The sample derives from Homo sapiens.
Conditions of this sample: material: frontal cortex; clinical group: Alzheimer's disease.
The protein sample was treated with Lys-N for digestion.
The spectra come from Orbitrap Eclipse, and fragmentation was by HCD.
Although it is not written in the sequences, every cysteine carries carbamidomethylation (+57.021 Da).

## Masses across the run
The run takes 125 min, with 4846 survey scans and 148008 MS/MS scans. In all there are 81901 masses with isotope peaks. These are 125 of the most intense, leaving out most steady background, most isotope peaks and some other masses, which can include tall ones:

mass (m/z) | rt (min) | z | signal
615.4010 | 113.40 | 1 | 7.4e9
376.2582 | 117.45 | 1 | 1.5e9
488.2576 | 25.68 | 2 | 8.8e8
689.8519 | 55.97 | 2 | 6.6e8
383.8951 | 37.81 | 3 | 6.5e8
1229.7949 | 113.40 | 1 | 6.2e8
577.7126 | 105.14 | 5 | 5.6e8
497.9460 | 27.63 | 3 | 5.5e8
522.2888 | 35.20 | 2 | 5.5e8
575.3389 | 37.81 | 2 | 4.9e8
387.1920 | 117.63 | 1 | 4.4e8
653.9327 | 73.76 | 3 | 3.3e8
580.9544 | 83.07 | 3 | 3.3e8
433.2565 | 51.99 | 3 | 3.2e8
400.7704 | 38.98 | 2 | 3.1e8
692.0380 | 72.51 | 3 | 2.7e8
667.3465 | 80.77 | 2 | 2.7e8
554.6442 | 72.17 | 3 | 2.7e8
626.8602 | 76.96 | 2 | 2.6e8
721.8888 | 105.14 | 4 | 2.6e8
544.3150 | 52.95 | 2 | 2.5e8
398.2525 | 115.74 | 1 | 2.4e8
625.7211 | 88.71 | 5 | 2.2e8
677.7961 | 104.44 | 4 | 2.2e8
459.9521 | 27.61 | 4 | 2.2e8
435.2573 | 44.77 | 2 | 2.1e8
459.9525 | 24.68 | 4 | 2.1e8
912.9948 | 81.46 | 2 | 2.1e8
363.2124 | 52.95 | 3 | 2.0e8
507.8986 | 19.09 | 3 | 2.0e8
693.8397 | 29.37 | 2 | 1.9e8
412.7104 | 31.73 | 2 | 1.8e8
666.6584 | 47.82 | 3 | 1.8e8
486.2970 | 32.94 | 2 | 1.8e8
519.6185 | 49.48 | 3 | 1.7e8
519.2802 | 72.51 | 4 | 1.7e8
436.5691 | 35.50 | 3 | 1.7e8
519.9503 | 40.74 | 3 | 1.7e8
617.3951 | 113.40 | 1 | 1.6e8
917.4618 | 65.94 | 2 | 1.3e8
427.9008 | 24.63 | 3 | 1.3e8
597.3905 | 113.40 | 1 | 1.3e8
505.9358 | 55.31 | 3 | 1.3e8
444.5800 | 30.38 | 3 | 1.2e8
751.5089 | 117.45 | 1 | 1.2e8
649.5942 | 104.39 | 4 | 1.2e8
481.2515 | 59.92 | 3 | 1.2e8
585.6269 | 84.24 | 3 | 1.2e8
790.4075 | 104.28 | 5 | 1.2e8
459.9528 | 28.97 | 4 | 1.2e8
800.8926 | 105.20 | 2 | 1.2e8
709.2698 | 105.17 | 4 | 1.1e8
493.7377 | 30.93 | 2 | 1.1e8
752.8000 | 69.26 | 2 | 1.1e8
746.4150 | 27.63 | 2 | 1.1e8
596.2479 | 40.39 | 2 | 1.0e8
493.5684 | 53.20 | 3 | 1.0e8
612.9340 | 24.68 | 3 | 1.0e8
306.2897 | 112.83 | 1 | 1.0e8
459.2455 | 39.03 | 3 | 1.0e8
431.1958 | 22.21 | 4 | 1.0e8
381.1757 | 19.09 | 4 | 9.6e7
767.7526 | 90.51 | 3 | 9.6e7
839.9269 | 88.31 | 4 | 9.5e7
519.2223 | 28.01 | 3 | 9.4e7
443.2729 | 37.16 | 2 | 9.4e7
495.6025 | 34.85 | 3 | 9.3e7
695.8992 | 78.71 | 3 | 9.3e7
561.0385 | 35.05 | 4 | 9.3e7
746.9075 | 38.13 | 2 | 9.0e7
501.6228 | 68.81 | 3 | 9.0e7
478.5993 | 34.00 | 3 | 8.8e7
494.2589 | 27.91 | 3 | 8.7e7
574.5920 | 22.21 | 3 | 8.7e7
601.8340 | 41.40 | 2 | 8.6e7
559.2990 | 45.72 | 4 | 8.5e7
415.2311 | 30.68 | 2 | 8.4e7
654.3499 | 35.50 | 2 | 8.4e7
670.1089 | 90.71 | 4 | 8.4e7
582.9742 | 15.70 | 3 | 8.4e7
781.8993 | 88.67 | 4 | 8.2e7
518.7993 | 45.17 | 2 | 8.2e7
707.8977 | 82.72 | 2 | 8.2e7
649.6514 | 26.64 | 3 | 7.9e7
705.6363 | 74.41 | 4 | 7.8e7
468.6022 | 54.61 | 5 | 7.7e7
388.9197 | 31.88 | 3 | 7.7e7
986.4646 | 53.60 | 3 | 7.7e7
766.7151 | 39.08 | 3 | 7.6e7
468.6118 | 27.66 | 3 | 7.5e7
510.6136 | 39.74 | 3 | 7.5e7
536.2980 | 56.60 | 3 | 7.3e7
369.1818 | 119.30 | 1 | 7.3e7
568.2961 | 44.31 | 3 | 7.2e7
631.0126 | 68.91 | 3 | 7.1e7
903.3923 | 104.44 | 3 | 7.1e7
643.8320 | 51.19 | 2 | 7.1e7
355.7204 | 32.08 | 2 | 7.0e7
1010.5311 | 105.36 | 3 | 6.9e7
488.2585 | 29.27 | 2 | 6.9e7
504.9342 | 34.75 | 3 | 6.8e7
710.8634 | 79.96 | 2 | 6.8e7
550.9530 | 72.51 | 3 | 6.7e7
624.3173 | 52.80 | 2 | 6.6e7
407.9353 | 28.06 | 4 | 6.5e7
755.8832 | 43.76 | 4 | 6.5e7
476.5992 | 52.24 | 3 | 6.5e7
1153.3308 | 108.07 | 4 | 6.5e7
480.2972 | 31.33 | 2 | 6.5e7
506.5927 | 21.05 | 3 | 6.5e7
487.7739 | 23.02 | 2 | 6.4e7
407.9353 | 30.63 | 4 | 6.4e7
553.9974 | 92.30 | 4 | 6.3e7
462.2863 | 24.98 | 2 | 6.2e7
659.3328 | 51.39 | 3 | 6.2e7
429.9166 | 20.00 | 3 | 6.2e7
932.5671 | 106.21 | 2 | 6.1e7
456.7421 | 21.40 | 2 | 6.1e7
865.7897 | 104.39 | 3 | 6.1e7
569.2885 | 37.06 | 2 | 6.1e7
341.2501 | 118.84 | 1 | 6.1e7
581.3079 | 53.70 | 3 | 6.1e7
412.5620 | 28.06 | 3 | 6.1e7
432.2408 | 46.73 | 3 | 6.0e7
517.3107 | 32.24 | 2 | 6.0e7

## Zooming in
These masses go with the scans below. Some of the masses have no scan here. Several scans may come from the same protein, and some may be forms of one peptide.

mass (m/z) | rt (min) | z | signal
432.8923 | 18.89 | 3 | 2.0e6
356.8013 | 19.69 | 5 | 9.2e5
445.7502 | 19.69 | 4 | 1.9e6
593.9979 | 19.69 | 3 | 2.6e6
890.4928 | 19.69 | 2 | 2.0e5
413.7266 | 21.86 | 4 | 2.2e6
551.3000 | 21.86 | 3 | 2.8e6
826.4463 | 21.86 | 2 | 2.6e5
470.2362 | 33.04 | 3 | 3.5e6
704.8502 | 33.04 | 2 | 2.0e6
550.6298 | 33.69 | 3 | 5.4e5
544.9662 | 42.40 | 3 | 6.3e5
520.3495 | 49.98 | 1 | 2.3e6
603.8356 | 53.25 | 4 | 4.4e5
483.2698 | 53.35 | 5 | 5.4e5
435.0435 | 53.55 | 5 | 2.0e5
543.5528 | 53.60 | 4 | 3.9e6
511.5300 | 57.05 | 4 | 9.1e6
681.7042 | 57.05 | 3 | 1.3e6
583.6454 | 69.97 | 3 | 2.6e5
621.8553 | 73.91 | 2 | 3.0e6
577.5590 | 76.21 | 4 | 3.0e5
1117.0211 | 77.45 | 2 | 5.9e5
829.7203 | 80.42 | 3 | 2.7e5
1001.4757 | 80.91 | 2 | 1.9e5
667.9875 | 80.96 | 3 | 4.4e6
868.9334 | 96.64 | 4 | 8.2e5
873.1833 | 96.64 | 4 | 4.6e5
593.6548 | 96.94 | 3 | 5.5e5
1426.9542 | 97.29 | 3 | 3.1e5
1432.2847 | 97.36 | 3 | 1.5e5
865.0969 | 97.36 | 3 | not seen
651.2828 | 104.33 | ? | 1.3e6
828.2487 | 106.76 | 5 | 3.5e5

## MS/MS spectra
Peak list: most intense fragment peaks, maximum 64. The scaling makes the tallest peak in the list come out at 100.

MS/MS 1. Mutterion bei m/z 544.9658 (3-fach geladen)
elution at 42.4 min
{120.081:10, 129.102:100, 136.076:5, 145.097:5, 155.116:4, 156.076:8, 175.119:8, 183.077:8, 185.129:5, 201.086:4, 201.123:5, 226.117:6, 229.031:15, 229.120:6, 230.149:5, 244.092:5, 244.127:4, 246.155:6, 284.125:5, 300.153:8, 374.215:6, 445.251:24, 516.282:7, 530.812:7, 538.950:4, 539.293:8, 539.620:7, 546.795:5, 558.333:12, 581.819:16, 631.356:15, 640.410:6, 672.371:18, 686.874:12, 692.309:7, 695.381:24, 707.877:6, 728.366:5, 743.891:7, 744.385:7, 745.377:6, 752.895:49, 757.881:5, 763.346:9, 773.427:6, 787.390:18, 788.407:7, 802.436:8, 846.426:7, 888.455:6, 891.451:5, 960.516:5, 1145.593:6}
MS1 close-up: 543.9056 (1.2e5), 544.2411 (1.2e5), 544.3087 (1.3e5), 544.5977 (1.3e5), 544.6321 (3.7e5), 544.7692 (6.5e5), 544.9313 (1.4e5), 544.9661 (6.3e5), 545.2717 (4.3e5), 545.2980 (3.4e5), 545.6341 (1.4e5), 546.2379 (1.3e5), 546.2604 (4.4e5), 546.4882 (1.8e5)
Putative peptide: KDQVANSAFVERLR (90%)
From: Heat shock protein HSP 90-alpha (HSP90AA1, P07900)
Peak assignments: 175.119 [y1], 581.819 [y10++], 631.356 [y11++], 695.381 [y12++], 752.895 [y13++], 244.127 [b2], 960.516 [y8-NH3], 1145.593 [y10-NH3], 686.874 [y12-NH3++], 743.891 [y13-H2O++], 744.385 [y13-NH3++], 226.117 [b2-H2O], 539.293 [parent-NH3+++], 120.081 [F immonium]

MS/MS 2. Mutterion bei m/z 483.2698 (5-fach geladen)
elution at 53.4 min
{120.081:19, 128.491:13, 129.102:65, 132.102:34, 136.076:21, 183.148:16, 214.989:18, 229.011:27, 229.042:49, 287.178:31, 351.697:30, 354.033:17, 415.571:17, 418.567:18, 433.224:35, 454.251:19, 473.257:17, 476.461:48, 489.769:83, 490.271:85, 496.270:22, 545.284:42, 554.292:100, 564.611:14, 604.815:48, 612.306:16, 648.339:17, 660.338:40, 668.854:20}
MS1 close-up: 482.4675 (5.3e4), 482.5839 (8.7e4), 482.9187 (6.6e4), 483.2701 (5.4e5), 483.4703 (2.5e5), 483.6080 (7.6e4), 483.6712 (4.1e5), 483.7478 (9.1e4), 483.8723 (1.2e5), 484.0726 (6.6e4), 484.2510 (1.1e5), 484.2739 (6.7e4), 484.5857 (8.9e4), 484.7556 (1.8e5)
Putative peptide: KVILHLKEDQTEYLEERRI (90%)
From: Heat shock protein HSP 90-alpha (HSP90AA1, P07900)
Peak assignments: 132.102 [y1], 287.178 [y4++], 351.697 [y5++], 489.769 [y7++], 554.292 [y8++], 604.815 [y9++], 668.854 [y10++], 545.284 [y8-H2O++], 660.338 [y10-NH3++], 136.076 [Y immonium], 490.271 [y7++ M+1]

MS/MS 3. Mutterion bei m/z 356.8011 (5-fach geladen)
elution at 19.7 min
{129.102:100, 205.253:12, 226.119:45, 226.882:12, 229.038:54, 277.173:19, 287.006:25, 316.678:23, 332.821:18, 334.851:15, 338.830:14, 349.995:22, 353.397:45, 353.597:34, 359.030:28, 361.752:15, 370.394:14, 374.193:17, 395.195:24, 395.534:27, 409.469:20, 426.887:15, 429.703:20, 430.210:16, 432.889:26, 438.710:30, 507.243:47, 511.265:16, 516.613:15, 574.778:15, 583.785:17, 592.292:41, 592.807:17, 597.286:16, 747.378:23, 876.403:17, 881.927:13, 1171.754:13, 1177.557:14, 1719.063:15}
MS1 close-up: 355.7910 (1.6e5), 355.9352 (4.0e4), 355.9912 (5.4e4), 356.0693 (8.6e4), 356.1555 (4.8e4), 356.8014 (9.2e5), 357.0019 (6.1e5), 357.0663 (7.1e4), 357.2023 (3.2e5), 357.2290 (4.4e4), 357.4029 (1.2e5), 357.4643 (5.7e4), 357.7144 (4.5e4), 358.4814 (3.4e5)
Putative peptide: KNIKLGIHEDSQNRK (90%)
From: Heat shock protein HSP 90-alpha (HSP90AA1, P07900)
Peak assignments: 316.678 [y5++], 747.378 [y6], 374.193 [y6++], 876.403 [y7], 438.710 [y7++], 507.243 [y8++], 592.292 [y10++], 395.195 [y10+++], 432.889 [y11+++], 129.102 [y1-H2O], 429.703 [y7-H2O++], 583.785 [y10-NH3++], 226.119 [b2-NH3], 353.397 [parent-NH3^5], 353.597 [parent-NH3^5 M+1]

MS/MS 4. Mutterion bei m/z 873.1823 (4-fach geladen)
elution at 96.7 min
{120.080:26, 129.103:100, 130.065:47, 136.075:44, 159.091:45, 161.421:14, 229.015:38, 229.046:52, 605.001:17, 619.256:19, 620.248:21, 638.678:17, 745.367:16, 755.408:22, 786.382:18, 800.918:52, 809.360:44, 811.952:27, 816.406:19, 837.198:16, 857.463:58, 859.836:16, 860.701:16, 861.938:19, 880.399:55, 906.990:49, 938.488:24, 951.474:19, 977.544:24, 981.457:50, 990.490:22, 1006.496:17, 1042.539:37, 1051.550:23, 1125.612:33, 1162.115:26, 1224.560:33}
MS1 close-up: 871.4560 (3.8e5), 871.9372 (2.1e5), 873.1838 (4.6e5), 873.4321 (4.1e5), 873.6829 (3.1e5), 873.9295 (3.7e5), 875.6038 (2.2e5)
Putative peptide: KVVVSNRLVTSPCCIVTSTYGWTANM[+15.9949]ERIM at M+1 (50%); or KVVVSNRLVTSPCCIVTSTYGWTANMERIM[+15.9949] at M+1 (40%)
Same sequence; the site is what is uncertain.
From: Heat shock protein HSP 90-alpha (HSP90AA1, P07900)
Peak assignments under the best match: 809.360 [y6], 880.399 [y7], 981.457 [y8], 1224.560 [y10], 800.918 [b14++], 857.463 [b15++], 906.990 [b16++], 605.001 [b16+++], 638.678 [b17+++], 1051.550 [b19++], 745.367 [y6-CH4SO], 816.406 [y7-CH4SO], 1042.539 [b19-H2O++], 136.075 [Y immonium], 159.091 [W immonium]

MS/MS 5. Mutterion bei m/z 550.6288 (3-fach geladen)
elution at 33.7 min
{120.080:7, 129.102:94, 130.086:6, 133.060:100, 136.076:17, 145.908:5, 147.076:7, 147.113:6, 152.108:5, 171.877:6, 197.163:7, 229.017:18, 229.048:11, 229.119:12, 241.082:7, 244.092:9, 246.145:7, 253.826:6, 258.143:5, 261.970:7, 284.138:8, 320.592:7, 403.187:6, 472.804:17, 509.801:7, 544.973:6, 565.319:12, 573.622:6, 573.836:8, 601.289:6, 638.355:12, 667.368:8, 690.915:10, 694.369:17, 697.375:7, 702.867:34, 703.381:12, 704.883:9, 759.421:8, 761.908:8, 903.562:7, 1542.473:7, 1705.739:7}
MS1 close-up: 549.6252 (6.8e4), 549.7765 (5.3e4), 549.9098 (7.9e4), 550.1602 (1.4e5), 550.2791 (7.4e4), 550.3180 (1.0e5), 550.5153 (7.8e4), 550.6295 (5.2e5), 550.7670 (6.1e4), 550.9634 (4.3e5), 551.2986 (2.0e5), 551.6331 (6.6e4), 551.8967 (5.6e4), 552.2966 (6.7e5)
Putative peptide: KIKEKYIDQEELN (99%)
From: Heat shock protein HSP 90-alpha (HSP90AA1, P07900) (or a close relative)
Peak assignments: 133.060 [y1], 246.145 [y2], 903.562 [b7], 509.801 [b8++], 573.836 [b9++], 638.355 [b10++], 702.867 [b11++], 759.421 [b12++], 229.119 [y2-NH3], 565.319 [b9-NH3++], 694.369 [b11-NH3++], 244.092 [int(DQ)], 258.143 [int(KE)], 136.076 [Y immonium]

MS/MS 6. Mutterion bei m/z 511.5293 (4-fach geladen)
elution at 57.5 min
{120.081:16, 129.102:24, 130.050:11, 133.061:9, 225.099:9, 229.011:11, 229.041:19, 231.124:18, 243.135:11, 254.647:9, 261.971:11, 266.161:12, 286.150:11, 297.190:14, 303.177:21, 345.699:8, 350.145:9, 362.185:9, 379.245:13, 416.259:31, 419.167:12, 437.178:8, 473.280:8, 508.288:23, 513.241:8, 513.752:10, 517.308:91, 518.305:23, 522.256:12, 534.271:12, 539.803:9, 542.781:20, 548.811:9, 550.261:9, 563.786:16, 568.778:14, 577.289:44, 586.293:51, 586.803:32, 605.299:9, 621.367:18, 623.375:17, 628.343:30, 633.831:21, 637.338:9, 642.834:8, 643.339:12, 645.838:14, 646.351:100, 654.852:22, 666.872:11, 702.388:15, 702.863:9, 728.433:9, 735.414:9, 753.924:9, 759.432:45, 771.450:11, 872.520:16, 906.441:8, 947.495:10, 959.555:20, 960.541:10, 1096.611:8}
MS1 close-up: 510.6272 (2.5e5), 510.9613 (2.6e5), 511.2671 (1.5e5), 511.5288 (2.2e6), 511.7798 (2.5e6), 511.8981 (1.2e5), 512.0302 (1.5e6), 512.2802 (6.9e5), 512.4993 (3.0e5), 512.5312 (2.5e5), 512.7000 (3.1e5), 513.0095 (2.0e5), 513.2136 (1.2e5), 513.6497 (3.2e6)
Putative peptide: KHLEINPDHSIIETLRQ (99%)
From: Heat shock protein HSP 90-alpha (HSP90AA1, P07900)
Peak assignments: 303.177 [y2], 416.259 [y3], 517.308 [y4], 646.351 [y5], 759.432 [y6], 872.520 [y7], 959.555 [y8], 1096.611 [y9], 548.811 [y9++], 654.852 [y11++], 266.161 [b2], 379.245 [b3], 508.288 [b4], 254.647 [b4++], 621.367 [b5], 735.414 [b6], 947.495 [b8], 542.781 [b9++], 362.185 [b9+++], 586.293 [b10++], 642.834 [b11++], 130.050 [y1-NH3], 286.150 [y2-NH3], 628.343 [y5-H2O], 539.803 [y9-H2O++], 645.838 [y11-H2O++], 702.863 [y12-H2O++], 534.271 [b9-NH3++], 577.289 [b10-H2O++], 633.831 [b11-H2O++], 225.099 [int(HS)], 243.135 [int(LE)], 350.145 [int(PDH)], 437.178 [int(PDHS)], 550.261 [int(PDHSI)], 643.339 [b11++ M+1]

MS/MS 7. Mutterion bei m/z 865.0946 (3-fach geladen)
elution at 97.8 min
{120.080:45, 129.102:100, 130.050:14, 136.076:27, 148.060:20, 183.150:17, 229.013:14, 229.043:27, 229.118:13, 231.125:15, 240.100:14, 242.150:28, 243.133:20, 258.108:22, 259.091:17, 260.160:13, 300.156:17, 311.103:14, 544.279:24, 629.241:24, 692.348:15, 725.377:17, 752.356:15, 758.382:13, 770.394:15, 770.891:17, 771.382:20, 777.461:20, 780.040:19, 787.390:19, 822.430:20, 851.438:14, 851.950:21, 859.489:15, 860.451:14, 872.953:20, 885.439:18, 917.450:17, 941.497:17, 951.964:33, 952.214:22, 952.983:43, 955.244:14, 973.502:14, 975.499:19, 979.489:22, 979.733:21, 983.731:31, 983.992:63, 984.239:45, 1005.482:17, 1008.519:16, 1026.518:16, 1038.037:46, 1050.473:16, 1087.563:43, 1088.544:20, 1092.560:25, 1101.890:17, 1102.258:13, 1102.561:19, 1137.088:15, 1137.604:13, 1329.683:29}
Putative peptide: KHGLEVIYM[+15.9949]IEPIDEYCVQQL (60%); or something else (40%)
From: Heat shock protein HSP 90-alpha (HSP90AA1, P07900), if the peptide is right
Peak assignments: 260.160 [y2], 777.461 [b7], 1087.563 [b9], 544.279 [b9++], 1329.683 [b11], 242.150 [y2-H2O], 243.133 [y2-NH3], 136.076 [Y immonium]

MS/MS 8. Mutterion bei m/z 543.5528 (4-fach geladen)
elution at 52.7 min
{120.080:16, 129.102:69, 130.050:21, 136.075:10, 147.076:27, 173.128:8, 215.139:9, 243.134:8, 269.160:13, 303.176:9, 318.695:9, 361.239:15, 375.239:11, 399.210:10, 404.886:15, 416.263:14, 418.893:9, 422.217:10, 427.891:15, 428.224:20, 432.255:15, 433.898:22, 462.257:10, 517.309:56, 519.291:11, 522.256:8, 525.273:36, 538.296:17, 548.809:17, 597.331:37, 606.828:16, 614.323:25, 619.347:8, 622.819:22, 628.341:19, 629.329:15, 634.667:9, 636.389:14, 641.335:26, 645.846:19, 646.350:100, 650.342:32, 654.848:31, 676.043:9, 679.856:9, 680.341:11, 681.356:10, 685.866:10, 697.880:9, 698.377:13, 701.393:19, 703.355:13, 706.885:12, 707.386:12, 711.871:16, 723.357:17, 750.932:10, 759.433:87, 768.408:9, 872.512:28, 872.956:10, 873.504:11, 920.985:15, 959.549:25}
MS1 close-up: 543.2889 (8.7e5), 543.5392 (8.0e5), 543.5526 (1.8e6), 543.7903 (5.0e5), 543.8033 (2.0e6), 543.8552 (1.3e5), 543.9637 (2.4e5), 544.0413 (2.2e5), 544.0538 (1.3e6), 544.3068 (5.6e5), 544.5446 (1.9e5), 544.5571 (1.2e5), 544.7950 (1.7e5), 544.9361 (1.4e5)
Compared with scan 6, this peptide measures about 128.09 Da heavier. The peaks in common include scan 6's y3, y4, y5, y6, y7, y8, y9++ and y11++. Shifted by that mass, divided by the ion's charge: that scan's b4 to 636.389 (b5 here), b4++ to 318.695 (b5++ here), b9++ to 606.828 (b10++ here), b9+++ to 404.886 (b10+++ here), b10++ to 650.342 (b11++ here).
Putative peptide: KKHLEINPDHSIIETLRQ (99%)
From: Heat shock protein HSP 90-alpha (HSP90AA1, P07900)
Peak assignments: 147.076 [y1], 303.176 [y2], 416.263 [y3], 517.309 [y4], 646.350 [y5], 759.433 [y6], 872.512 [y7], 959.549 [y8], 548.809 [y9++], 654.848 [y11++], 711.871 [y12++], 768.408 [y13++], 129.102 [b2++], 636.389 [b5], 318.695 [b5++], 375.239 [b6++], 432.255 [b7++], 538.296 [b9++], 606.828 [b10++], 404.886 [b10+++], 650.342 [b11++], 433.898 [b11+++], 706.885 [b12++], 130.050 [y1-NH3], 628.341 [y5-H2O], 629.329 [y5-NH3], 645.846 [y11-H2O++], 703.355 [y12-NH3++], 641.335 [b11-H2O++], 697.880 [b12-H2O++], 698.377 [b12-NH3++], 215.139 [int(TL)], 243.134 [int(LE)], 707.386 [b12++ M+1]

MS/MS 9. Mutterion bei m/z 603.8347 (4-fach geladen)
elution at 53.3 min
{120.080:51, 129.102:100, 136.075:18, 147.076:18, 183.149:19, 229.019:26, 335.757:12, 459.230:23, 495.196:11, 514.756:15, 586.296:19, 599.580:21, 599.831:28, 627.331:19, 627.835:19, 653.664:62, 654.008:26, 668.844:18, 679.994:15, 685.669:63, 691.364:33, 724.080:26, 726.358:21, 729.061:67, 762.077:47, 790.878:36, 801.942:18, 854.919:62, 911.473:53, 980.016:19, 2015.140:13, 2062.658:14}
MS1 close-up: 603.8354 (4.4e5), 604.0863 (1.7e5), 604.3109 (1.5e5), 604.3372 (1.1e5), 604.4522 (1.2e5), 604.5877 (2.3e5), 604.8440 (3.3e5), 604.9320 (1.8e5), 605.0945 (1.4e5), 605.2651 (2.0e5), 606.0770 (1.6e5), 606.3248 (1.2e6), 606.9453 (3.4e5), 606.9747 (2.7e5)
Putative peptide: KVILHLKEDQTEYLEERRI (99%)
From: Heat shock protein HSP 90-alpha (HSP90AA1, P07900)
Peak assignments: 668.844 [y10++], 726.358 [y11++], 790.878 [y12++], 854.919 [y13++], 911.473 [y14++], 980.016 [y15++], 653.664 [y15+++], 691.364 [y16+++], 729.061 [y17+++], 762.077 [y18+++], 599.580 [parent-NH3++++], 136.075 [Y immonium], 599.831 [parent-NH3++++ M+1]

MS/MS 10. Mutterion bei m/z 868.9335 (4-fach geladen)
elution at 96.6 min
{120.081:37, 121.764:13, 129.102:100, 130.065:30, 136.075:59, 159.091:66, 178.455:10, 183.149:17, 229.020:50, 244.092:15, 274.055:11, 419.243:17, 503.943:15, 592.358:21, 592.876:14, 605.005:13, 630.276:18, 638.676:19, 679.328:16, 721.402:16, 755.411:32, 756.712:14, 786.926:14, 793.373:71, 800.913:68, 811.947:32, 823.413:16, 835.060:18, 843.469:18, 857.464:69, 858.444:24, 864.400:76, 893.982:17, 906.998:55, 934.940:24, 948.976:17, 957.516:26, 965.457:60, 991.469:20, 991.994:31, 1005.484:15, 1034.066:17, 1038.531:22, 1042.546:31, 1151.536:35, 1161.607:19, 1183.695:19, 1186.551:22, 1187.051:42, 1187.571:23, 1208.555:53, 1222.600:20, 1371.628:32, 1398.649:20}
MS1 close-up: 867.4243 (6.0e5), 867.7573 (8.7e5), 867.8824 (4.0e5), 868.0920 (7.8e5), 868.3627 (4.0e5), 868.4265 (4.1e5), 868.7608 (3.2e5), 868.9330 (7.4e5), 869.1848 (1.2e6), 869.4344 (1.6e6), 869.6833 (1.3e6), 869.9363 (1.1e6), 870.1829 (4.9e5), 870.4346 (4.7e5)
Putative peptide: KVVVSNRLVTSPCCIVTSTYGWTANMERIM (90%)
From: Heat shock protein HSP 90-alpha (HSP90AA1, P07900)
Peak assignments: 419.243 [y3], 679.328 [y5], 793.373 [y6], 864.400 [y7], 965.457 [y8], 1151.536 [y9], 1208.555 [y10], 1371.628 [y11], 1183.695 [b11], 592.358 [b11++], 800.913 [b14++], 857.464 [b15++], 906.998 [b16++], 605.005 [b16+++], 957.516 [b17++], 638.676 [b17+++], 1161.607 [b21++], 1042.546 [b19-H2O++], 630.276 [int(PCCIV)], 136.075 [Y immonium], 159.091 [W immonium]

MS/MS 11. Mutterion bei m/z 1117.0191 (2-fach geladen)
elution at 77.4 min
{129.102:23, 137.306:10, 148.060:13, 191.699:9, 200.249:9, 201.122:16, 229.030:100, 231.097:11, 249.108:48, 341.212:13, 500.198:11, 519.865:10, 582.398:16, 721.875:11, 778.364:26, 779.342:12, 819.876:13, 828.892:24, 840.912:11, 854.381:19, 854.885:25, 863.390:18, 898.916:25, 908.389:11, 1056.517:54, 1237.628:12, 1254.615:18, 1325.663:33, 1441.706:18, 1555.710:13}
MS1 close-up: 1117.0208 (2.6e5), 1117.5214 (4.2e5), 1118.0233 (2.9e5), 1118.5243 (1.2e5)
Putative peptide: KLGLGIDEDDPTADDTSAAVTE (90%)
From: Heat shock protein HSP 90-alpha (HSP90AA1, P07900)
Peak assignments: 148.060 [y1], 249.108 [y2], 908.389 [y9], 582.398 [b6], 1056.517 [b10], 1254.615 [b12], 1325.663 [b13], 1555.710 [b15], 778.364 [b15++], 828.892 [b16++], 231.097 [y2-H2O], 819.876 [b16-H2O++], 863.390 [b17-H2O++], 898.916 [b18-H2O++], 201.122 [int(VT)], 500.198 [int(PTADD)]

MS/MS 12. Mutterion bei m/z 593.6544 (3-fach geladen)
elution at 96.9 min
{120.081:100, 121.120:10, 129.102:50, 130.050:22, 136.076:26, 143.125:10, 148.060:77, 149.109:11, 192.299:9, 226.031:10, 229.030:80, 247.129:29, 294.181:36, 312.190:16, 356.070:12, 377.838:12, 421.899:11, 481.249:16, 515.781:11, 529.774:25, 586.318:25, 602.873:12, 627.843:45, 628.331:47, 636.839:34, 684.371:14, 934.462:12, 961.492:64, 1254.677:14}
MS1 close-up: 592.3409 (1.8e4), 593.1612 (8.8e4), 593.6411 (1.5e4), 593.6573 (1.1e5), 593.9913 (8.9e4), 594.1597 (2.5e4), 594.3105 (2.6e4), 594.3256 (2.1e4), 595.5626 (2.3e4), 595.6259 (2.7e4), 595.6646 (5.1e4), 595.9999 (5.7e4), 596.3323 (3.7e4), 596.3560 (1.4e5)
Putative peptide: KHSQFIGYPITLFVE (99%)
From: Heat shock protein HSP 90-alpha (HSP90AA1, P07900) (or a close relative)
Peak assignments: 148.060 [y1], 247.129 [y2], 481.249 [b4], 628.331 [b5], 961.492 [b8], 529.774 [b9++], 586.318 [b10++], 636.839 [b11++], 130.050 [y1-H2O], 1254.677 [b11-H2O], 627.843 [b11-H2O++], 684.371 [b12-H2O++], 294.181 [int(PIT-H2O)], 312.190 [int(PIT)], 120.081 [F immonium], 136.076 [Y immonium]

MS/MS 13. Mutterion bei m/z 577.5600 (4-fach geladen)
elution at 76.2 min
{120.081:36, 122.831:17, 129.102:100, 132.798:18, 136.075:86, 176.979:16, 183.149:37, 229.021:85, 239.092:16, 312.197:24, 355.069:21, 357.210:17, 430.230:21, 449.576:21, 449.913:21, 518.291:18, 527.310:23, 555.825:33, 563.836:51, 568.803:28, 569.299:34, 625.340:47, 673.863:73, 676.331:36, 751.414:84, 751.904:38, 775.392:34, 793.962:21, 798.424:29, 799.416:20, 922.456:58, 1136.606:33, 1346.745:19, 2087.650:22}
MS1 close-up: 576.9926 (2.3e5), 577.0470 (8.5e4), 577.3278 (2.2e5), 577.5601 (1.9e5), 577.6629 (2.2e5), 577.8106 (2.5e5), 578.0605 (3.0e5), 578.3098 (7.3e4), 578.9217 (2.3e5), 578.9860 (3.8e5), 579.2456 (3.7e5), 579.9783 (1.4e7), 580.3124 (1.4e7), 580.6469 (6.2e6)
Putative peptide: KHSQFIGYPITLFVEKERD (90%)
From: Heat shock protein HSP 90-alpha (HSP90AA1, P07900)
Peak assignments: 676.331 [y5], 775.392 [y6], 922.456 [y7], 1136.606 [y9], 568.803 [y9++], 625.340 [y10++], 1346.745 [y11], 673.863 [y11++], 449.576 [y11+++], 798.424 [b7], 357.210 [int(VEK)], 120.081 [F immonium], 136.075 [Y immonium], 449.913 [y11+++ M+1]

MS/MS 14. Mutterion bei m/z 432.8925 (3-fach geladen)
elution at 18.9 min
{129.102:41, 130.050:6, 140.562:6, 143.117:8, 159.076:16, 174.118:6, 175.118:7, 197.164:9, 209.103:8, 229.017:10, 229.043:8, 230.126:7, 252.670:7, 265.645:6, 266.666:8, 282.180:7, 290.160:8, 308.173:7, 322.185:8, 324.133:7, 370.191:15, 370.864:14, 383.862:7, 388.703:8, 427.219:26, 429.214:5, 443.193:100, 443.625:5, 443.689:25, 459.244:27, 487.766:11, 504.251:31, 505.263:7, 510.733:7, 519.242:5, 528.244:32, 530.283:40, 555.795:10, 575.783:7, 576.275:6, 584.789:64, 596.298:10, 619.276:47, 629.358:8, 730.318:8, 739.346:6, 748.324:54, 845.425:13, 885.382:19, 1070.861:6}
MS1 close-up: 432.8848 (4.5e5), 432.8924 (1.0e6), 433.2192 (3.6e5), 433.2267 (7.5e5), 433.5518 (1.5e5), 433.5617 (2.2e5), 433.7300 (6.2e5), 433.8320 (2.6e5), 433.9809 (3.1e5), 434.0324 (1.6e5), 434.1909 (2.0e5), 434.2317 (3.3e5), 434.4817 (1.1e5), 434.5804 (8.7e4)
Putative peptide: KLGIHEDSQNR (99%)
From: Heat shock protein HSP 90-alpha (HSP90AA1, P07900)
Peak assignments: 175.118 [y1], 504.251 [y4], 619.276 [y5], 748.324 [y6], 885.382 [y7], 443.193 [y7++], 528.244 [y9++], 584.789 [y10++], 519.242 [y9-H2O++], 575.783 [y10-H2O++], 576.275 [y10-NH3++], 282.180 [b3-NH3], 266.666 [b5-NH3++], 388.703 [b7-NH3++], 427.219 [parent-NH3+++], 308.173 [int(GIH)]

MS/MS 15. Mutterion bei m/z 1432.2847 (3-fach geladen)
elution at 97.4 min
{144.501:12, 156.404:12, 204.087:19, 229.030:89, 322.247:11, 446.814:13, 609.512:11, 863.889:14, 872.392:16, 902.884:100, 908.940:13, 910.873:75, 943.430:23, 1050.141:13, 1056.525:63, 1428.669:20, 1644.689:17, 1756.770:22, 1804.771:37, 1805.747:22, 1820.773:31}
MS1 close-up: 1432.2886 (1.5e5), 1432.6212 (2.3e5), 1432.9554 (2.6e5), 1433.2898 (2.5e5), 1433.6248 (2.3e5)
Putative peptide: KLGLGIDEDDPTADDTSAAVTEEM[+15.9949]PPLEGDDDTSRMEEVD (55%); or something else (45%)
From: Heat shock protein HSP 90-alpha (HSP90AA1, P07900), if the peptide is right
Peak assignments: 1804.771 [y16], 902.884 [y16++], 1056.525 [b10], 872.392 [b17++], 943.430 [b19++], 863.889 [b17-NH3++]

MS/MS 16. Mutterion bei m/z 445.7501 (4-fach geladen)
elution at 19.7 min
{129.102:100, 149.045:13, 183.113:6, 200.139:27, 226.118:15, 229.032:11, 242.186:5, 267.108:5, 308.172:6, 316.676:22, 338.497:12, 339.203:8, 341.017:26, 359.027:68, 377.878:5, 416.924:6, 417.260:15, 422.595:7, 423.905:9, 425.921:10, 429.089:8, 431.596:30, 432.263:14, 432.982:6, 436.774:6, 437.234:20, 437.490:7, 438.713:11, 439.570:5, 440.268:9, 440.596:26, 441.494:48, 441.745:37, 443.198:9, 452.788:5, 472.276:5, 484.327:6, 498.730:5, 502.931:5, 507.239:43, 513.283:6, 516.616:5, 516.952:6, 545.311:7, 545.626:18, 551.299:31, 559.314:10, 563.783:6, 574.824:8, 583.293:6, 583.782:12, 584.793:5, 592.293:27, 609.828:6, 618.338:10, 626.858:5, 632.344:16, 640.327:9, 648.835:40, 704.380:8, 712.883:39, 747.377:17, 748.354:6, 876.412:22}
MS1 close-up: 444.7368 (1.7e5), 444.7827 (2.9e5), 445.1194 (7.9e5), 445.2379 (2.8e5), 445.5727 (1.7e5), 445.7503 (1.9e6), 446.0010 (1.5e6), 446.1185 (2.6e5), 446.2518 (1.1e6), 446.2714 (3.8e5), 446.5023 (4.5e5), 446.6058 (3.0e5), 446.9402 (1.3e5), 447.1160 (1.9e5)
Same neutral mass as scan 3, in a different charge state and at about the same time. The peaks in common include that scan's y5++, y6, y7, y7++, y8++ and y10++.
Putative peptide: KNIKLGIHEDSQNRK (99%)
From: Heat shock protein HSP 90-alpha (HSP90AA1, P07900)
Peak assignments: 417.260 [y3], 545.311 [y4], 632.344 [y5], 316.676 [y5++], 747.377 [y6], 876.412 [y7], 438.713 [y7++], 507.239 [y8++], 338.497 [y8+++], 563.783 [y9++], 592.293 [y10++], 648.835 [y11++], 712.883 [y12++], 513.283 [y13+++], 551.299 [y14+++], 484.327 [b4], 452.788 [b8++], 574.824 [b10++], 618.338 [b11++], 129.102 [y1-H2O], 498.730 [y8-NH3++], 583.293 [y10-H2O++], 583.782 [y10-NH3++], 640.327 [y11-NH3++], 704.380 [y12-NH3++], 226.118 [b2-NH3], 339.203 [b3-NH3], 609.828 [b11-NH3++], 441.494 [parent-NH3++++], 242.186 [int(IK)], 267.108 [int(HE)], 308.172 [int(GIH)], 441.745 [parent-NH3++++ M+1]

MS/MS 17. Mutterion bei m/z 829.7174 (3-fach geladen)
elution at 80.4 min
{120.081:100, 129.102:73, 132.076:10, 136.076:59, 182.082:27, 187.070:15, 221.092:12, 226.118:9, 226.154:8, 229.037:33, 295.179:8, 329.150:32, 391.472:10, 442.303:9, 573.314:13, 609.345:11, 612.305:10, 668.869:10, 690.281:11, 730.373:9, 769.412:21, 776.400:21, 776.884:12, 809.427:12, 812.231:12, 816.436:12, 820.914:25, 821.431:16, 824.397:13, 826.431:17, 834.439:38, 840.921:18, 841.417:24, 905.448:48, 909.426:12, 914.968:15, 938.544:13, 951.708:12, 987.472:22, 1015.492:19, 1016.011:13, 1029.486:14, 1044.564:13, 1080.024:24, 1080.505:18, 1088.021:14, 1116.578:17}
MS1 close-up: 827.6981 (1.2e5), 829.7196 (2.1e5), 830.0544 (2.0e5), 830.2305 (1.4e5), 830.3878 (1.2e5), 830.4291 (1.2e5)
Putative peptide: KPIWTRNPDDITNEEYGEFY (90%)
From: Heat shock protein HSP 90-alpha (HSP90AA1, P07900)
Peak assignments: 182.082 [y1], 329.150 [y2], 226.154 [b2], 612.305 [b10++], 776.400 [b13++], 840.921 [b14++], 905.448 [b15++], 1015.492 [b17++], 1080.024 [b18++], 609.345 [b5-NH3], 120.081 [F immonium], 136.076 [Y immonium], 841.417 [b14++ M+1]

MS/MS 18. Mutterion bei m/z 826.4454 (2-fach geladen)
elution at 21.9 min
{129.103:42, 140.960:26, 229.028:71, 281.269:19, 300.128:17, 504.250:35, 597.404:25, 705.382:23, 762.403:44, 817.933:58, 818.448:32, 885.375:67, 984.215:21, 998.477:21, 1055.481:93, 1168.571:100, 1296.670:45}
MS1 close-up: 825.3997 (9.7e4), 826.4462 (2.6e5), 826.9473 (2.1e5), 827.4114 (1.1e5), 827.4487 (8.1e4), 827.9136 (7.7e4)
Relative to scan 14, the neutral mass is about 355.22 Da heavier. Recurring here: scan 14's y4 and y7. Shifted by that mass, divided by the ion's charge: that scan's y10++ to 762.403 (y13++ here).
Putative peptide: KNIKLGIHEDSQNR (99%)
From: Heat shock protein HSP 90-alpha (HSP90AA1, P07900)
Peak assignments: 504.250 [y4], 885.375 [y7], 998.477 [y8], 1055.481 [y9], 1168.571 [y10], 1296.670 [y11], 705.382 [y12++], 762.403 [y13++], 597.404 [b5], 817.933 [parent-NH3++]

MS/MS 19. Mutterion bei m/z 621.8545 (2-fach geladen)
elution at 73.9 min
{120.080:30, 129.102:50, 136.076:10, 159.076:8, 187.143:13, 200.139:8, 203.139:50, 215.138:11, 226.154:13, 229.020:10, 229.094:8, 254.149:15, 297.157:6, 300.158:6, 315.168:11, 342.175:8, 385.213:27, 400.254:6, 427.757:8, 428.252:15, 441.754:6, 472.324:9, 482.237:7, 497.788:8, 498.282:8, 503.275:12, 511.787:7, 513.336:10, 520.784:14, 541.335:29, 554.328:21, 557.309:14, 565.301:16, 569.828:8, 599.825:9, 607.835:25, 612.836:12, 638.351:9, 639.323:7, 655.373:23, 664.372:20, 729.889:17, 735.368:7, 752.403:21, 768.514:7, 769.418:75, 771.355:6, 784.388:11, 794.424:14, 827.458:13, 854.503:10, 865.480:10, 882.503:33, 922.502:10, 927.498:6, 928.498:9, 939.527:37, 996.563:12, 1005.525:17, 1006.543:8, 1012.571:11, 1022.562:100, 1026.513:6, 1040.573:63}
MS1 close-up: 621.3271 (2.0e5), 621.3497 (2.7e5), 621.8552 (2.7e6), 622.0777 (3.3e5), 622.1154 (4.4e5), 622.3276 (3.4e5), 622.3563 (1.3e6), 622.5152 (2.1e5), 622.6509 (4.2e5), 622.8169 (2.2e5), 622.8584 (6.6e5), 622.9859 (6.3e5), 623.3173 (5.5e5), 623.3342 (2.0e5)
Putative peptide: KADLINNLGTIA (99%)
From: Heat shock protein HSP 90-alpha (HSP90AA1, P07900) (or a close relative)
Peak assignments: 203.139 [y2], 200.139 [b2], 315.168 [b3], 428.252 [b4], 541.335 [b5], 655.373 [b6], 769.418 [b7], 385.213 [b7++], 882.503 [b8], 441.754 [b8++], 939.527 [b9], 1040.573 [b10], 520.784 [b10++], 297.157 [b3-H2O], 638.351 [b6-NH3], 752.403 [b7-NH3], 865.480 [b8-NH3], 922.502 [b9-NH3], 1022.562 [b10-H2O], 511.787 [b10-H2O++], 400.254 [a4], 513.336 [a5], 854.503 [a8], 1012.571 [a10], 159.076 [int(GT)], 187.143 [int(TI-CO)], 215.138 [int(TI)], 229.094 [int(NN)], 342.175 [int(INN)]

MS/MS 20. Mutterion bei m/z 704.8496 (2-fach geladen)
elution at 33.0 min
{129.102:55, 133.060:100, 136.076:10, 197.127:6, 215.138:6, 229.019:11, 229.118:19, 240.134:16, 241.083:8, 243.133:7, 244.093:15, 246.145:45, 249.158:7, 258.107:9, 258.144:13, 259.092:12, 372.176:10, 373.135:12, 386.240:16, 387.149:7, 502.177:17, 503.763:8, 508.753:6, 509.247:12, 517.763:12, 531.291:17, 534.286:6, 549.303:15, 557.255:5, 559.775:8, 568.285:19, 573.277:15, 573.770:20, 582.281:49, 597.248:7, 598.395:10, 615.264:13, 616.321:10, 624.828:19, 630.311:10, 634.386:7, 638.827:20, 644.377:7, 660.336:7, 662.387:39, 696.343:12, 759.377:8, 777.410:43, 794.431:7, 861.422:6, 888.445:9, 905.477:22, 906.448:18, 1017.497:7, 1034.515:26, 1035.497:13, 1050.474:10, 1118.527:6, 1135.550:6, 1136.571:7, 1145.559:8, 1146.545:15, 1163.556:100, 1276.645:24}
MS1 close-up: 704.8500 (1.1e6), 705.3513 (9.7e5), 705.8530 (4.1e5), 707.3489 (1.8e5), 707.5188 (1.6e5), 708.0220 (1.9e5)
Against scan 5, the neutral mass is about 241.18 Da lighter. The peaks in common include scan 5's y1 and y2. Shifted by that mass, divided by the ion's charge: that scan's b7 to 662.387 (b5 here), b10++ to 517.763 (b8++ here), b11++ to 582.281 (b9++ here), b12++ to 638.827 (b10++ here).
Putative peptide: KEKYIDQEELN (99%)
From: Heat shock protein HSP 90-alpha (HSP90AA1, P07900) (or a close relative)
Peak assignments: 133.060 [y1], 246.145 [y2], 258.144 [b2], 386.240 [b3], 549.303 [b4], 662.387 [b5], 777.410 [b6], 905.477 [b7], 1034.515 [b8], 517.763 [b8++], 1163.556 [b9], 582.281 [b9++], 1276.645 [b10], 638.827 [b10++], 229.118 [y2-NH3], 615.264 [y5-NH3], 240.134 [b2-H2O], 531.291 [b4-H2O], 644.377 [b5-H2O], 888.445 [b7-NH3], 1017.497 [b8-NH3], 508.753 [b8-H2O++], 509.247 [b8-NH3++], 1145.559 [b9-H2O], 1146.545 [b9-NH3], 573.277 [b9-H2O++], 573.770 [b9-NH3++], 630.311 [b10-NH3++], 696.343 [parent-NH3++], 215.138 [int(EL-CO)], 241.083 [int(EE-H2O)], 243.133 [int(EL)], 244.093 [int(DQ)], 258.107 [int(QE)], 259.092 [int(EE)], 372.176 [int(EEL)], 373.135 [int(DQE)], 387.149 [int(QEE)], 502.177 [int(DQEE)], 136.076 [Y immonium]

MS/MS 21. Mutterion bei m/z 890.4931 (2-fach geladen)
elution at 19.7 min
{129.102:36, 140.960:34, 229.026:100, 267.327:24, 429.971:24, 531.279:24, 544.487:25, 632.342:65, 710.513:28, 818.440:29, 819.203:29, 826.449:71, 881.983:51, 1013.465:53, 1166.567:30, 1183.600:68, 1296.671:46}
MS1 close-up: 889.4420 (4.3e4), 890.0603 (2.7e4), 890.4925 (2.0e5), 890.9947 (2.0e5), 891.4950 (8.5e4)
Against scan 18, the neutral mass is about 128.10 Da heavier. Shifted by that mass, divided by the ion's charge: scan 18's y4 to 632.342 (y5 here), y7 to 1013.465 (y8 here), y9 to 1183.600 (y10 here), y10 to 1296.671 (y11 here), y13++ to 826.449 (y14++ here).
Putative peptide: KNIKLGIHEDSQNRK (90%)
From: Heat shock protein HSP 90-alpha (HSP90AA1, P07900)
Peak assignments: 632.342 [y5], 1013.465 [y8], 1183.600 [y10], 1296.671 [y11], 826.449 [y14++], 129.102 [y1-H2O], 1166.567 [y10-NH3], 881.983 [parent-NH3++]

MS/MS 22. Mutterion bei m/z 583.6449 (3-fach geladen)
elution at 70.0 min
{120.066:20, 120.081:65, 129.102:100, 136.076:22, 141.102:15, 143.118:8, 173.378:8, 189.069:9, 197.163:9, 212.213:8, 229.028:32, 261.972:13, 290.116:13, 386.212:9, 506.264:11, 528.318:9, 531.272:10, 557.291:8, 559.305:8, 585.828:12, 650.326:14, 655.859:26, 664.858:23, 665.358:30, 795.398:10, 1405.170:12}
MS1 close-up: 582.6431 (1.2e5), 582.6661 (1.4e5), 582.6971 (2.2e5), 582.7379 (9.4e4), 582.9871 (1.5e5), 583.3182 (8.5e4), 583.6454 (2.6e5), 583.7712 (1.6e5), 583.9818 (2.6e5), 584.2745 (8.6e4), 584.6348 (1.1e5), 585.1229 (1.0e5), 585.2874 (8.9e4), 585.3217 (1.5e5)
Putative peptide: KQDRTLTIVDTGIGMT (90%)
From: Heat shock protein HSP 90-alpha (HSP90AA1, P07900) (or a close relative)
Peak assignments: 120.066 [y1], 528.318 [b9++], 585.828 [b10++], 664.858 [b12++], 290.116 [y3-H2O], 120.081 [b2-H2O++], 655.859 [b12-H2O++], 665.358 [b12++ M+1]

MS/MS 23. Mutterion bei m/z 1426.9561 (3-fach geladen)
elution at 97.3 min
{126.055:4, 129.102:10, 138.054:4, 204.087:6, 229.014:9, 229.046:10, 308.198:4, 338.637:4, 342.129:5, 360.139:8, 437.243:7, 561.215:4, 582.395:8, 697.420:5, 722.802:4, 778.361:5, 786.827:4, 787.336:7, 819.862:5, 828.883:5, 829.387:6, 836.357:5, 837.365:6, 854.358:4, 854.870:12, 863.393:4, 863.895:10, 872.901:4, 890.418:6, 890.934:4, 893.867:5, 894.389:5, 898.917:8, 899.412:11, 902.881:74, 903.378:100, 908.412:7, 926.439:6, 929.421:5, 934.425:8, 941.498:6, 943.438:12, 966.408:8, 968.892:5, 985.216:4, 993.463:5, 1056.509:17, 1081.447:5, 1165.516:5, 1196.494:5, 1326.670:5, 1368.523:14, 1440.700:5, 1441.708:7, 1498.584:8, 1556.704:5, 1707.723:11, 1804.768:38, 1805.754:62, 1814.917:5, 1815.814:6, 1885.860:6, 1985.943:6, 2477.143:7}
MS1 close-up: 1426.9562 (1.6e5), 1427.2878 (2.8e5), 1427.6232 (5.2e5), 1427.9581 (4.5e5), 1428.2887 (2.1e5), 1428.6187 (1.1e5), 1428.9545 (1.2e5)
Compared with scan 11, this peptide measures about 2045.82 Da heavier. Shared peaks include that scan's b6, b10, b15++ and b16++.
Putative peptide: KLGLGIDEDDPTADDTSAAVTEEMPPLEGDDDTSRMEEVD (90%)
From: Heat shock protein HSP 90-alpha (HSP90AA1, P07900)
Peak assignments: 966.408 [y8], 1081.447 [y9], 1196.494 [y10], 1368.523 [y12], 1707.723 [y15], 854.358 [y15++], 1804.768 [y16], 902.881 [y16++], 582.395 [b6], 697.420 [b7], 941.498 [b9], 1056.509 [b10], 1440.700 [b14], 778.361 [b15++], 828.883 [b16++], 1885.860 [b19], 943.438 [b19++], 893.867 [y16-H2O++], 863.393 [b17-H2O++], 863.895 [b17-NH3++], 898.917 [b18-H2O++], 899.412 [b18-NH3++], 934.425 [b19-H2O++], 308.198 [int(PPL)], 342.129 [int(TEE-H2O)], 360.139 [int(TEE)], 437.243 [int(PPLE)], 829.387 [b16++ M+1], 903.378 [y16++ M+1], 1441.708 [b14 M+1]

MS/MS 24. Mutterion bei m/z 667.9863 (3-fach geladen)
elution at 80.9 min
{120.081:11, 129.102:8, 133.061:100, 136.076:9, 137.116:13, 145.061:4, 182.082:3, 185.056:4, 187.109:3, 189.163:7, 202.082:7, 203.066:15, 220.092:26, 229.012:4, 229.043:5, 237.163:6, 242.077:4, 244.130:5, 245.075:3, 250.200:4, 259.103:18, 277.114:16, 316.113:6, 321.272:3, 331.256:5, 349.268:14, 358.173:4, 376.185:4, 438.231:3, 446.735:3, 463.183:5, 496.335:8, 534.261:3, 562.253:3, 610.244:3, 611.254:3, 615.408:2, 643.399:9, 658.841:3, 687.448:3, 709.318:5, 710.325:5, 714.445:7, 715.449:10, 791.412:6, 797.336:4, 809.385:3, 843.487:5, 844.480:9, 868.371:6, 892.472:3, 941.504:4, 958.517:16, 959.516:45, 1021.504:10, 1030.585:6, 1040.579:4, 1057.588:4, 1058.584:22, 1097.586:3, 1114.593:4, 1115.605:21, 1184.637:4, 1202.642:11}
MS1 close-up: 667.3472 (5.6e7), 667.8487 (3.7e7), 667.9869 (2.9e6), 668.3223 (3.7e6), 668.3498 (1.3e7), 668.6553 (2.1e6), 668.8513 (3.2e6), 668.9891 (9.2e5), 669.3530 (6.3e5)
Putative peptide: KCLELFTELAEDKENY (90%)
From: Heat shock protein HSP 90-alpha (HSP90AA1, P07900)
Peak assignments: 182.082 [y1], 797.336 [y6], 868.371 [y7], 791.412 [b6], 446.735 [b7++], 1021.504 [b8], 120.081 [F immonium], 136.076 [Y immonium]

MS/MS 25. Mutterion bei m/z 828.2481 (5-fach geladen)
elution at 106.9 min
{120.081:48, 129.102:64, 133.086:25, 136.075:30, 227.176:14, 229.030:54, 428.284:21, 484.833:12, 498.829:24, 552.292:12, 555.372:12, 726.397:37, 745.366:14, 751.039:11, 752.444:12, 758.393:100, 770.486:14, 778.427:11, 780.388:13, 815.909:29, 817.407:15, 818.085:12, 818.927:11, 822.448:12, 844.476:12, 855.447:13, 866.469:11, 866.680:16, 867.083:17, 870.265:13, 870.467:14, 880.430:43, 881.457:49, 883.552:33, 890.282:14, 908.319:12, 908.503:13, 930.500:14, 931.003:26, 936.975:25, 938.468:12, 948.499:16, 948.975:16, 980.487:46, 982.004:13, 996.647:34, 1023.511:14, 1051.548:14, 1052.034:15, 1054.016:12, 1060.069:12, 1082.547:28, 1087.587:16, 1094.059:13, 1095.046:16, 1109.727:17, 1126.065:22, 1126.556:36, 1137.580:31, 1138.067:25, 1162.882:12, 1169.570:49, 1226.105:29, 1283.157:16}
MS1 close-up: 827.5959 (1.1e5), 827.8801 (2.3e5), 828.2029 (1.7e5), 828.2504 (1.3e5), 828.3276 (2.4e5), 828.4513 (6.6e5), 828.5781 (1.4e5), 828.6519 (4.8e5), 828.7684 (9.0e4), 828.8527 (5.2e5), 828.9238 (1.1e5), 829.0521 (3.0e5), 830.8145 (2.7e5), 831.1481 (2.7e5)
Putative peptide: KSVKDLVILLYETALLSSGFSLEDPQTHANRIYRM[+15.9949]I (90%)
From: Heat shock protein HSP 90-alpha (HSP90AA1, P07900)
Peak assignments: 758.393 [y12++], 815.909 [y13++], 880.430 [y14++], 936.975 [y15++], 980.487 [y16++], 1054.016 [y17++], 1082.547 [y18++], 1126.065 [y19++], 751.039 [y19+++], 1169.570 [y20++], 1226.105 [y21++], 855.447 [y22+++], 770.486 [b7], 883.552 [b8], 996.647 [b9], 498.829 [b9++], 1109.727 [b10], 555.372 [b10++], 726.397 [y12-CH4SO++], 1094.059 [y19-CH4SO++], 227.176 [int(IL)], 120.081 [F immonium], 136.075 [Y immonium]

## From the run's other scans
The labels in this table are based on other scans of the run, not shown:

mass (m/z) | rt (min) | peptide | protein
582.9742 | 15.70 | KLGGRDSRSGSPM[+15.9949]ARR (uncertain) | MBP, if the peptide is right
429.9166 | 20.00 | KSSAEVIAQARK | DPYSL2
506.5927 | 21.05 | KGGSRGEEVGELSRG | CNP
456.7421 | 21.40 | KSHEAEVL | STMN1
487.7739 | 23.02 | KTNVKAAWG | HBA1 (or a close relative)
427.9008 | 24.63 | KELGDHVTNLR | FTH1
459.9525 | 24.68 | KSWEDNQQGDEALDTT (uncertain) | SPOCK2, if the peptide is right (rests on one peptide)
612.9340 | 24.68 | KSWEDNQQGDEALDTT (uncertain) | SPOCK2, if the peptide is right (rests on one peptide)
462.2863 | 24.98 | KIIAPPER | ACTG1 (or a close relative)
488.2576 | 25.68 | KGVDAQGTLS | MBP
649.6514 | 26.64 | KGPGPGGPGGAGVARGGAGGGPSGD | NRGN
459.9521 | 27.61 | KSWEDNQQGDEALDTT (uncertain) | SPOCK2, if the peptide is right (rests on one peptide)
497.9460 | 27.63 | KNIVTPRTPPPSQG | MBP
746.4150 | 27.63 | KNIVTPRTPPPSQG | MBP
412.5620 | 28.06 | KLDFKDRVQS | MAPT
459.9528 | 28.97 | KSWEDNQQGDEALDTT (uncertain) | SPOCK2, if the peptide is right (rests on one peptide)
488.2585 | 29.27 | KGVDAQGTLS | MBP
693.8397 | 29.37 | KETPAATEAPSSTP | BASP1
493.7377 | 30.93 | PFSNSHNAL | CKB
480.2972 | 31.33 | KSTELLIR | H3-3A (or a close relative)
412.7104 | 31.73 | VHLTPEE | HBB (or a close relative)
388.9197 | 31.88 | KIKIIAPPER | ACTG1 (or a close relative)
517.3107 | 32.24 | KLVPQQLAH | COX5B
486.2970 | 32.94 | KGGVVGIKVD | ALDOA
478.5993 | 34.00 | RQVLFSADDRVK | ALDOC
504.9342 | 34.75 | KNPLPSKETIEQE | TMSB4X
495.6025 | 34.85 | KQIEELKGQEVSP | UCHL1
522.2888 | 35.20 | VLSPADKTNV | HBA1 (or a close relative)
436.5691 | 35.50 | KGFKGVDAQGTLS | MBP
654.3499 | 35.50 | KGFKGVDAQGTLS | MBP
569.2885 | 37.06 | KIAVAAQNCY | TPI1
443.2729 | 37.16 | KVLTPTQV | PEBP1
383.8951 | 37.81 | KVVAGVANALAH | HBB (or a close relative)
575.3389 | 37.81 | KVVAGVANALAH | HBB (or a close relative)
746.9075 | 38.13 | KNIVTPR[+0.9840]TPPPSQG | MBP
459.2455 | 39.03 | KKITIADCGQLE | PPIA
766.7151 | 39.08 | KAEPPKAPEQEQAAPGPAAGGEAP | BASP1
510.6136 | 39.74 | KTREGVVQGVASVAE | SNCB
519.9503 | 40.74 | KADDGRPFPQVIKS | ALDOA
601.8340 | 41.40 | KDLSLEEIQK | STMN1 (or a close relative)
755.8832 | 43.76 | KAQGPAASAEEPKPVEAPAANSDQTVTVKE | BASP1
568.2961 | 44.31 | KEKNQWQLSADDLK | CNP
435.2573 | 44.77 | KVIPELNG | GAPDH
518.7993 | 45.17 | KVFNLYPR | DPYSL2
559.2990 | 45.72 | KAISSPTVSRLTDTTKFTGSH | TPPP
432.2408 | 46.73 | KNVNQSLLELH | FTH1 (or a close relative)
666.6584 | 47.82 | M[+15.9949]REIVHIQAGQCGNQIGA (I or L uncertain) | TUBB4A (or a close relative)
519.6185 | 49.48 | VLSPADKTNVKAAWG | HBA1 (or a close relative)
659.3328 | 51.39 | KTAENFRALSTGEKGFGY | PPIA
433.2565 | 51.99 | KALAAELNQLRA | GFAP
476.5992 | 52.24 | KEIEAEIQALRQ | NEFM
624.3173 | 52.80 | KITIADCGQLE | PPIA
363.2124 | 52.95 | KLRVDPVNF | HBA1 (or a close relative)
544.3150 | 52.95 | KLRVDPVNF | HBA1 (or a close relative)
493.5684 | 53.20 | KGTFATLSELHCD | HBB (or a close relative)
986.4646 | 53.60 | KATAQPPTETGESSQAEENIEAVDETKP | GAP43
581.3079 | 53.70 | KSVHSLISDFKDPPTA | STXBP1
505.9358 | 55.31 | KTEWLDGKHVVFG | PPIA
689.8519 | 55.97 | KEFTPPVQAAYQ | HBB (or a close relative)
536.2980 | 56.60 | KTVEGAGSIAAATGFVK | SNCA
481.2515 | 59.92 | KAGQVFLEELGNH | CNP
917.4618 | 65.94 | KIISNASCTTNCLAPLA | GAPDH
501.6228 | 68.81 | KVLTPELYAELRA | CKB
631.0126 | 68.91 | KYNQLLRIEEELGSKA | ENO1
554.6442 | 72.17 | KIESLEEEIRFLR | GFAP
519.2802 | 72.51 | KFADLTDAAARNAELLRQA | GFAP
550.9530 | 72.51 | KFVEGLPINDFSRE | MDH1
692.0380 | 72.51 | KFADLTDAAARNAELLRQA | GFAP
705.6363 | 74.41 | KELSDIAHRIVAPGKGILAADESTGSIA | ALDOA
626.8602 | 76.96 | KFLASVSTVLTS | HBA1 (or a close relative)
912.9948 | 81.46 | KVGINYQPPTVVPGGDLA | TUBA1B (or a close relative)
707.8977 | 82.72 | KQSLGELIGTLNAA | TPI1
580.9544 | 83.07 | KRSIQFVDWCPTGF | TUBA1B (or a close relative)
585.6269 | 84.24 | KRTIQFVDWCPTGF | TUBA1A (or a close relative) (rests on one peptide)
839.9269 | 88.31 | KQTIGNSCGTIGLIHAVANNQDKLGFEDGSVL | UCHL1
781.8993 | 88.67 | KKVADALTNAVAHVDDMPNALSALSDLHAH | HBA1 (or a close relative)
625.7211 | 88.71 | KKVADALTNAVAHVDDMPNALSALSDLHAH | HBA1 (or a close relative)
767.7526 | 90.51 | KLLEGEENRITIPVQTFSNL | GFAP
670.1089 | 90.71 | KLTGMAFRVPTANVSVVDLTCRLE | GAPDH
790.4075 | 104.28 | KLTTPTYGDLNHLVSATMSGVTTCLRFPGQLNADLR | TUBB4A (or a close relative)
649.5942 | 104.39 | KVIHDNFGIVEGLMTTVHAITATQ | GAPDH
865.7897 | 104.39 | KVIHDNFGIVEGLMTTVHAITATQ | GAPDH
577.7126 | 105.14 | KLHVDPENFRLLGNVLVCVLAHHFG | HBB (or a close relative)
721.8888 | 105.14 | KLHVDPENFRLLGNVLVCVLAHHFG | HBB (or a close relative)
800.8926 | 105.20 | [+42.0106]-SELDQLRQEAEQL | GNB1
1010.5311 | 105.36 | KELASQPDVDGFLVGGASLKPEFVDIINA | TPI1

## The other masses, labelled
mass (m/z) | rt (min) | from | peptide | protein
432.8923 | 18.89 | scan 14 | KLGIHEDSQNR | HSP90AA1
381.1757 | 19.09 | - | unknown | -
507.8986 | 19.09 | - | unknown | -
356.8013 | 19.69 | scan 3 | KNIKLGIHEDSQNRK | HSP90AA1
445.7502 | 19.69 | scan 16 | KNIKLGIHEDSQNRK | HSP90AA1
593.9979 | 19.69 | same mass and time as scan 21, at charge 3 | KNIKLGIHEDSQNRK | HSP90AA1
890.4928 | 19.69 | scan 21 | KNIKLGIHEDSQNRK | HSP90AA1
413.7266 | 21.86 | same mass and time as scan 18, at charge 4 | KNIKLGIHEDSQNR | HSP90AA1
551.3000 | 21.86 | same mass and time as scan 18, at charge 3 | KNIKLGIHEDSQNR | HSP90AA1
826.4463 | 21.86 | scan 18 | KNIKLGIHEDSQNR | HSP90AA1
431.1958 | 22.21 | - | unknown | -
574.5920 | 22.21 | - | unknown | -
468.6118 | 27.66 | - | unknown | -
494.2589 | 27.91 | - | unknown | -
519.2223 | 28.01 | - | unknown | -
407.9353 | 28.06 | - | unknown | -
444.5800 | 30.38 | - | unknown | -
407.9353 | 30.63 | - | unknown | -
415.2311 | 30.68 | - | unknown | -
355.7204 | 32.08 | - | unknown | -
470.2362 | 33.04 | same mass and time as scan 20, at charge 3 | KEKYIDQEELN | HSP90AA1 (or a close relative)
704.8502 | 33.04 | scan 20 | KEKYIDQEELN | HSP90AA1 (or a close relative)
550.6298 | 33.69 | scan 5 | KIKEKYIDQEELN | HSP90AA1 (or a close relative)
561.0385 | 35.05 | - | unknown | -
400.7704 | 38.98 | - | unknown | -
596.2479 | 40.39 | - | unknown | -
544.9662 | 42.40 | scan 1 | KDQVANSAFVERLR | HSP90AA1
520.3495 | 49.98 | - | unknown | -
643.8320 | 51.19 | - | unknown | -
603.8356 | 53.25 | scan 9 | KVILHLKEDQTEYLEERRI | HSP90AA1
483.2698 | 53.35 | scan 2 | KVILHLKEDQTEYLEERRI | HSP90AA1
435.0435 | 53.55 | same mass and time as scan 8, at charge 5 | KKHLEINPDHSIIETLRQ | HSP90AA1
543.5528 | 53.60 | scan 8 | KKHLEINPDHSIIETLRQ | HSP90AA1
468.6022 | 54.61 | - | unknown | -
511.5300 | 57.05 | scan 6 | KHLEINPDHSIIETLRQ | HSP90AA1
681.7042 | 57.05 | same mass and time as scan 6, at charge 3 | KHLEINPDHSIIETLRQ | HSP90AA1
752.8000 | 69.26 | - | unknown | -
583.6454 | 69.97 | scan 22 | KQDRTLTIVDTGIGMT | HSP90AA1 (or a close relative)
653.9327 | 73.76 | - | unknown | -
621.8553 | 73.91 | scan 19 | KADLINNLGTIA | HSP90AA1 (or a close relative)
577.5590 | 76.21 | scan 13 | KHSQFIGYPITLFVEKERD | HSP90AA1
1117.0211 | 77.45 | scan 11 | KLGLGIDEDDPTADDTSAAVTE | HSP90AA1
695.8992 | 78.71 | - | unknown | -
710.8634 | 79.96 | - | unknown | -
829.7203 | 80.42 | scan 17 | KPIWTRNPDDITNEEYGEFY | HSP90AA1
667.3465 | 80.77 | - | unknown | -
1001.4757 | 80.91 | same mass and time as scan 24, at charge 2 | KCLELFTELAEDKENY | HSP90AA1
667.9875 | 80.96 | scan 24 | KCLELFTELAEDKENY | HSP90AA1
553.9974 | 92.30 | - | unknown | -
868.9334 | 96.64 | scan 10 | KVVVSNRLVTSPCCIVTSTYGWTANMERIM | HSP90AA1
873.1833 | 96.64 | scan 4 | KVVVSNRLVTSPCCIVTSTYGWTANM[+15.9949]ERIM at M+1 (site uncertain) | HSP90AA1
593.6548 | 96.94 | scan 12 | KHSQFIGYPITLFVE | HSP90AA1 (or a close relative)
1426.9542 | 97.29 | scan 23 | KLGLGIDEDDPTADDTSAAVTEEMPPLEGDDDTSRMEEVD | HSP90AA1
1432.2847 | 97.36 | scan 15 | KLGLGIDEDDPTADDTSAAVTEEM[+15.9949]PPLEGDDDTSRMEEVD (uncertain) | HSP90AA1, if the peptide is right
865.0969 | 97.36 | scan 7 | KHGLEVIYM[+15.9949]IEPIDEYCVQQL (uncertain) | HSP90AA1, if the peptide is right
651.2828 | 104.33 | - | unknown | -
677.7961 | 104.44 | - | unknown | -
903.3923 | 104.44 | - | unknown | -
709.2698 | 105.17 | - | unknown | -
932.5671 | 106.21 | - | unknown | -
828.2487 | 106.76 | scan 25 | KSVKDLVILLYETALLSSGFSLEDPQTHANRIYRM[+15.9949]I | HSP90AA1
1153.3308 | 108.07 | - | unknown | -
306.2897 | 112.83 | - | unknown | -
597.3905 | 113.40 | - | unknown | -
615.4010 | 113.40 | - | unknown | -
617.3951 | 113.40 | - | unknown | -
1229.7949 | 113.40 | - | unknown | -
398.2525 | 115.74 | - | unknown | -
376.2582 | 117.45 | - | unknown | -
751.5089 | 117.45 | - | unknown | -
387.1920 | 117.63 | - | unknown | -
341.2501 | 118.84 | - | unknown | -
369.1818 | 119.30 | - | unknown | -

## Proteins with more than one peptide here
- Scans 1, 2, 3, 4, 5, 6, 8, 9, 10, 11, 12, 13, 14, 16, 17, 18, 19, 20, 21, 22, 23, 24 and 25: 19 peptides of Heat shock protein HSP 90-alpha (HSP90AA1, P07900). These scans cover residues 84-111, 185-203, 209-227, 279-291, 294-313, 419-434, 443-457, 499-512, 585-614, 631-648 and 657-732 of its 732 residues. 5 of the peptides could also come from a close relative. Scans 7 and 15 may belong here too.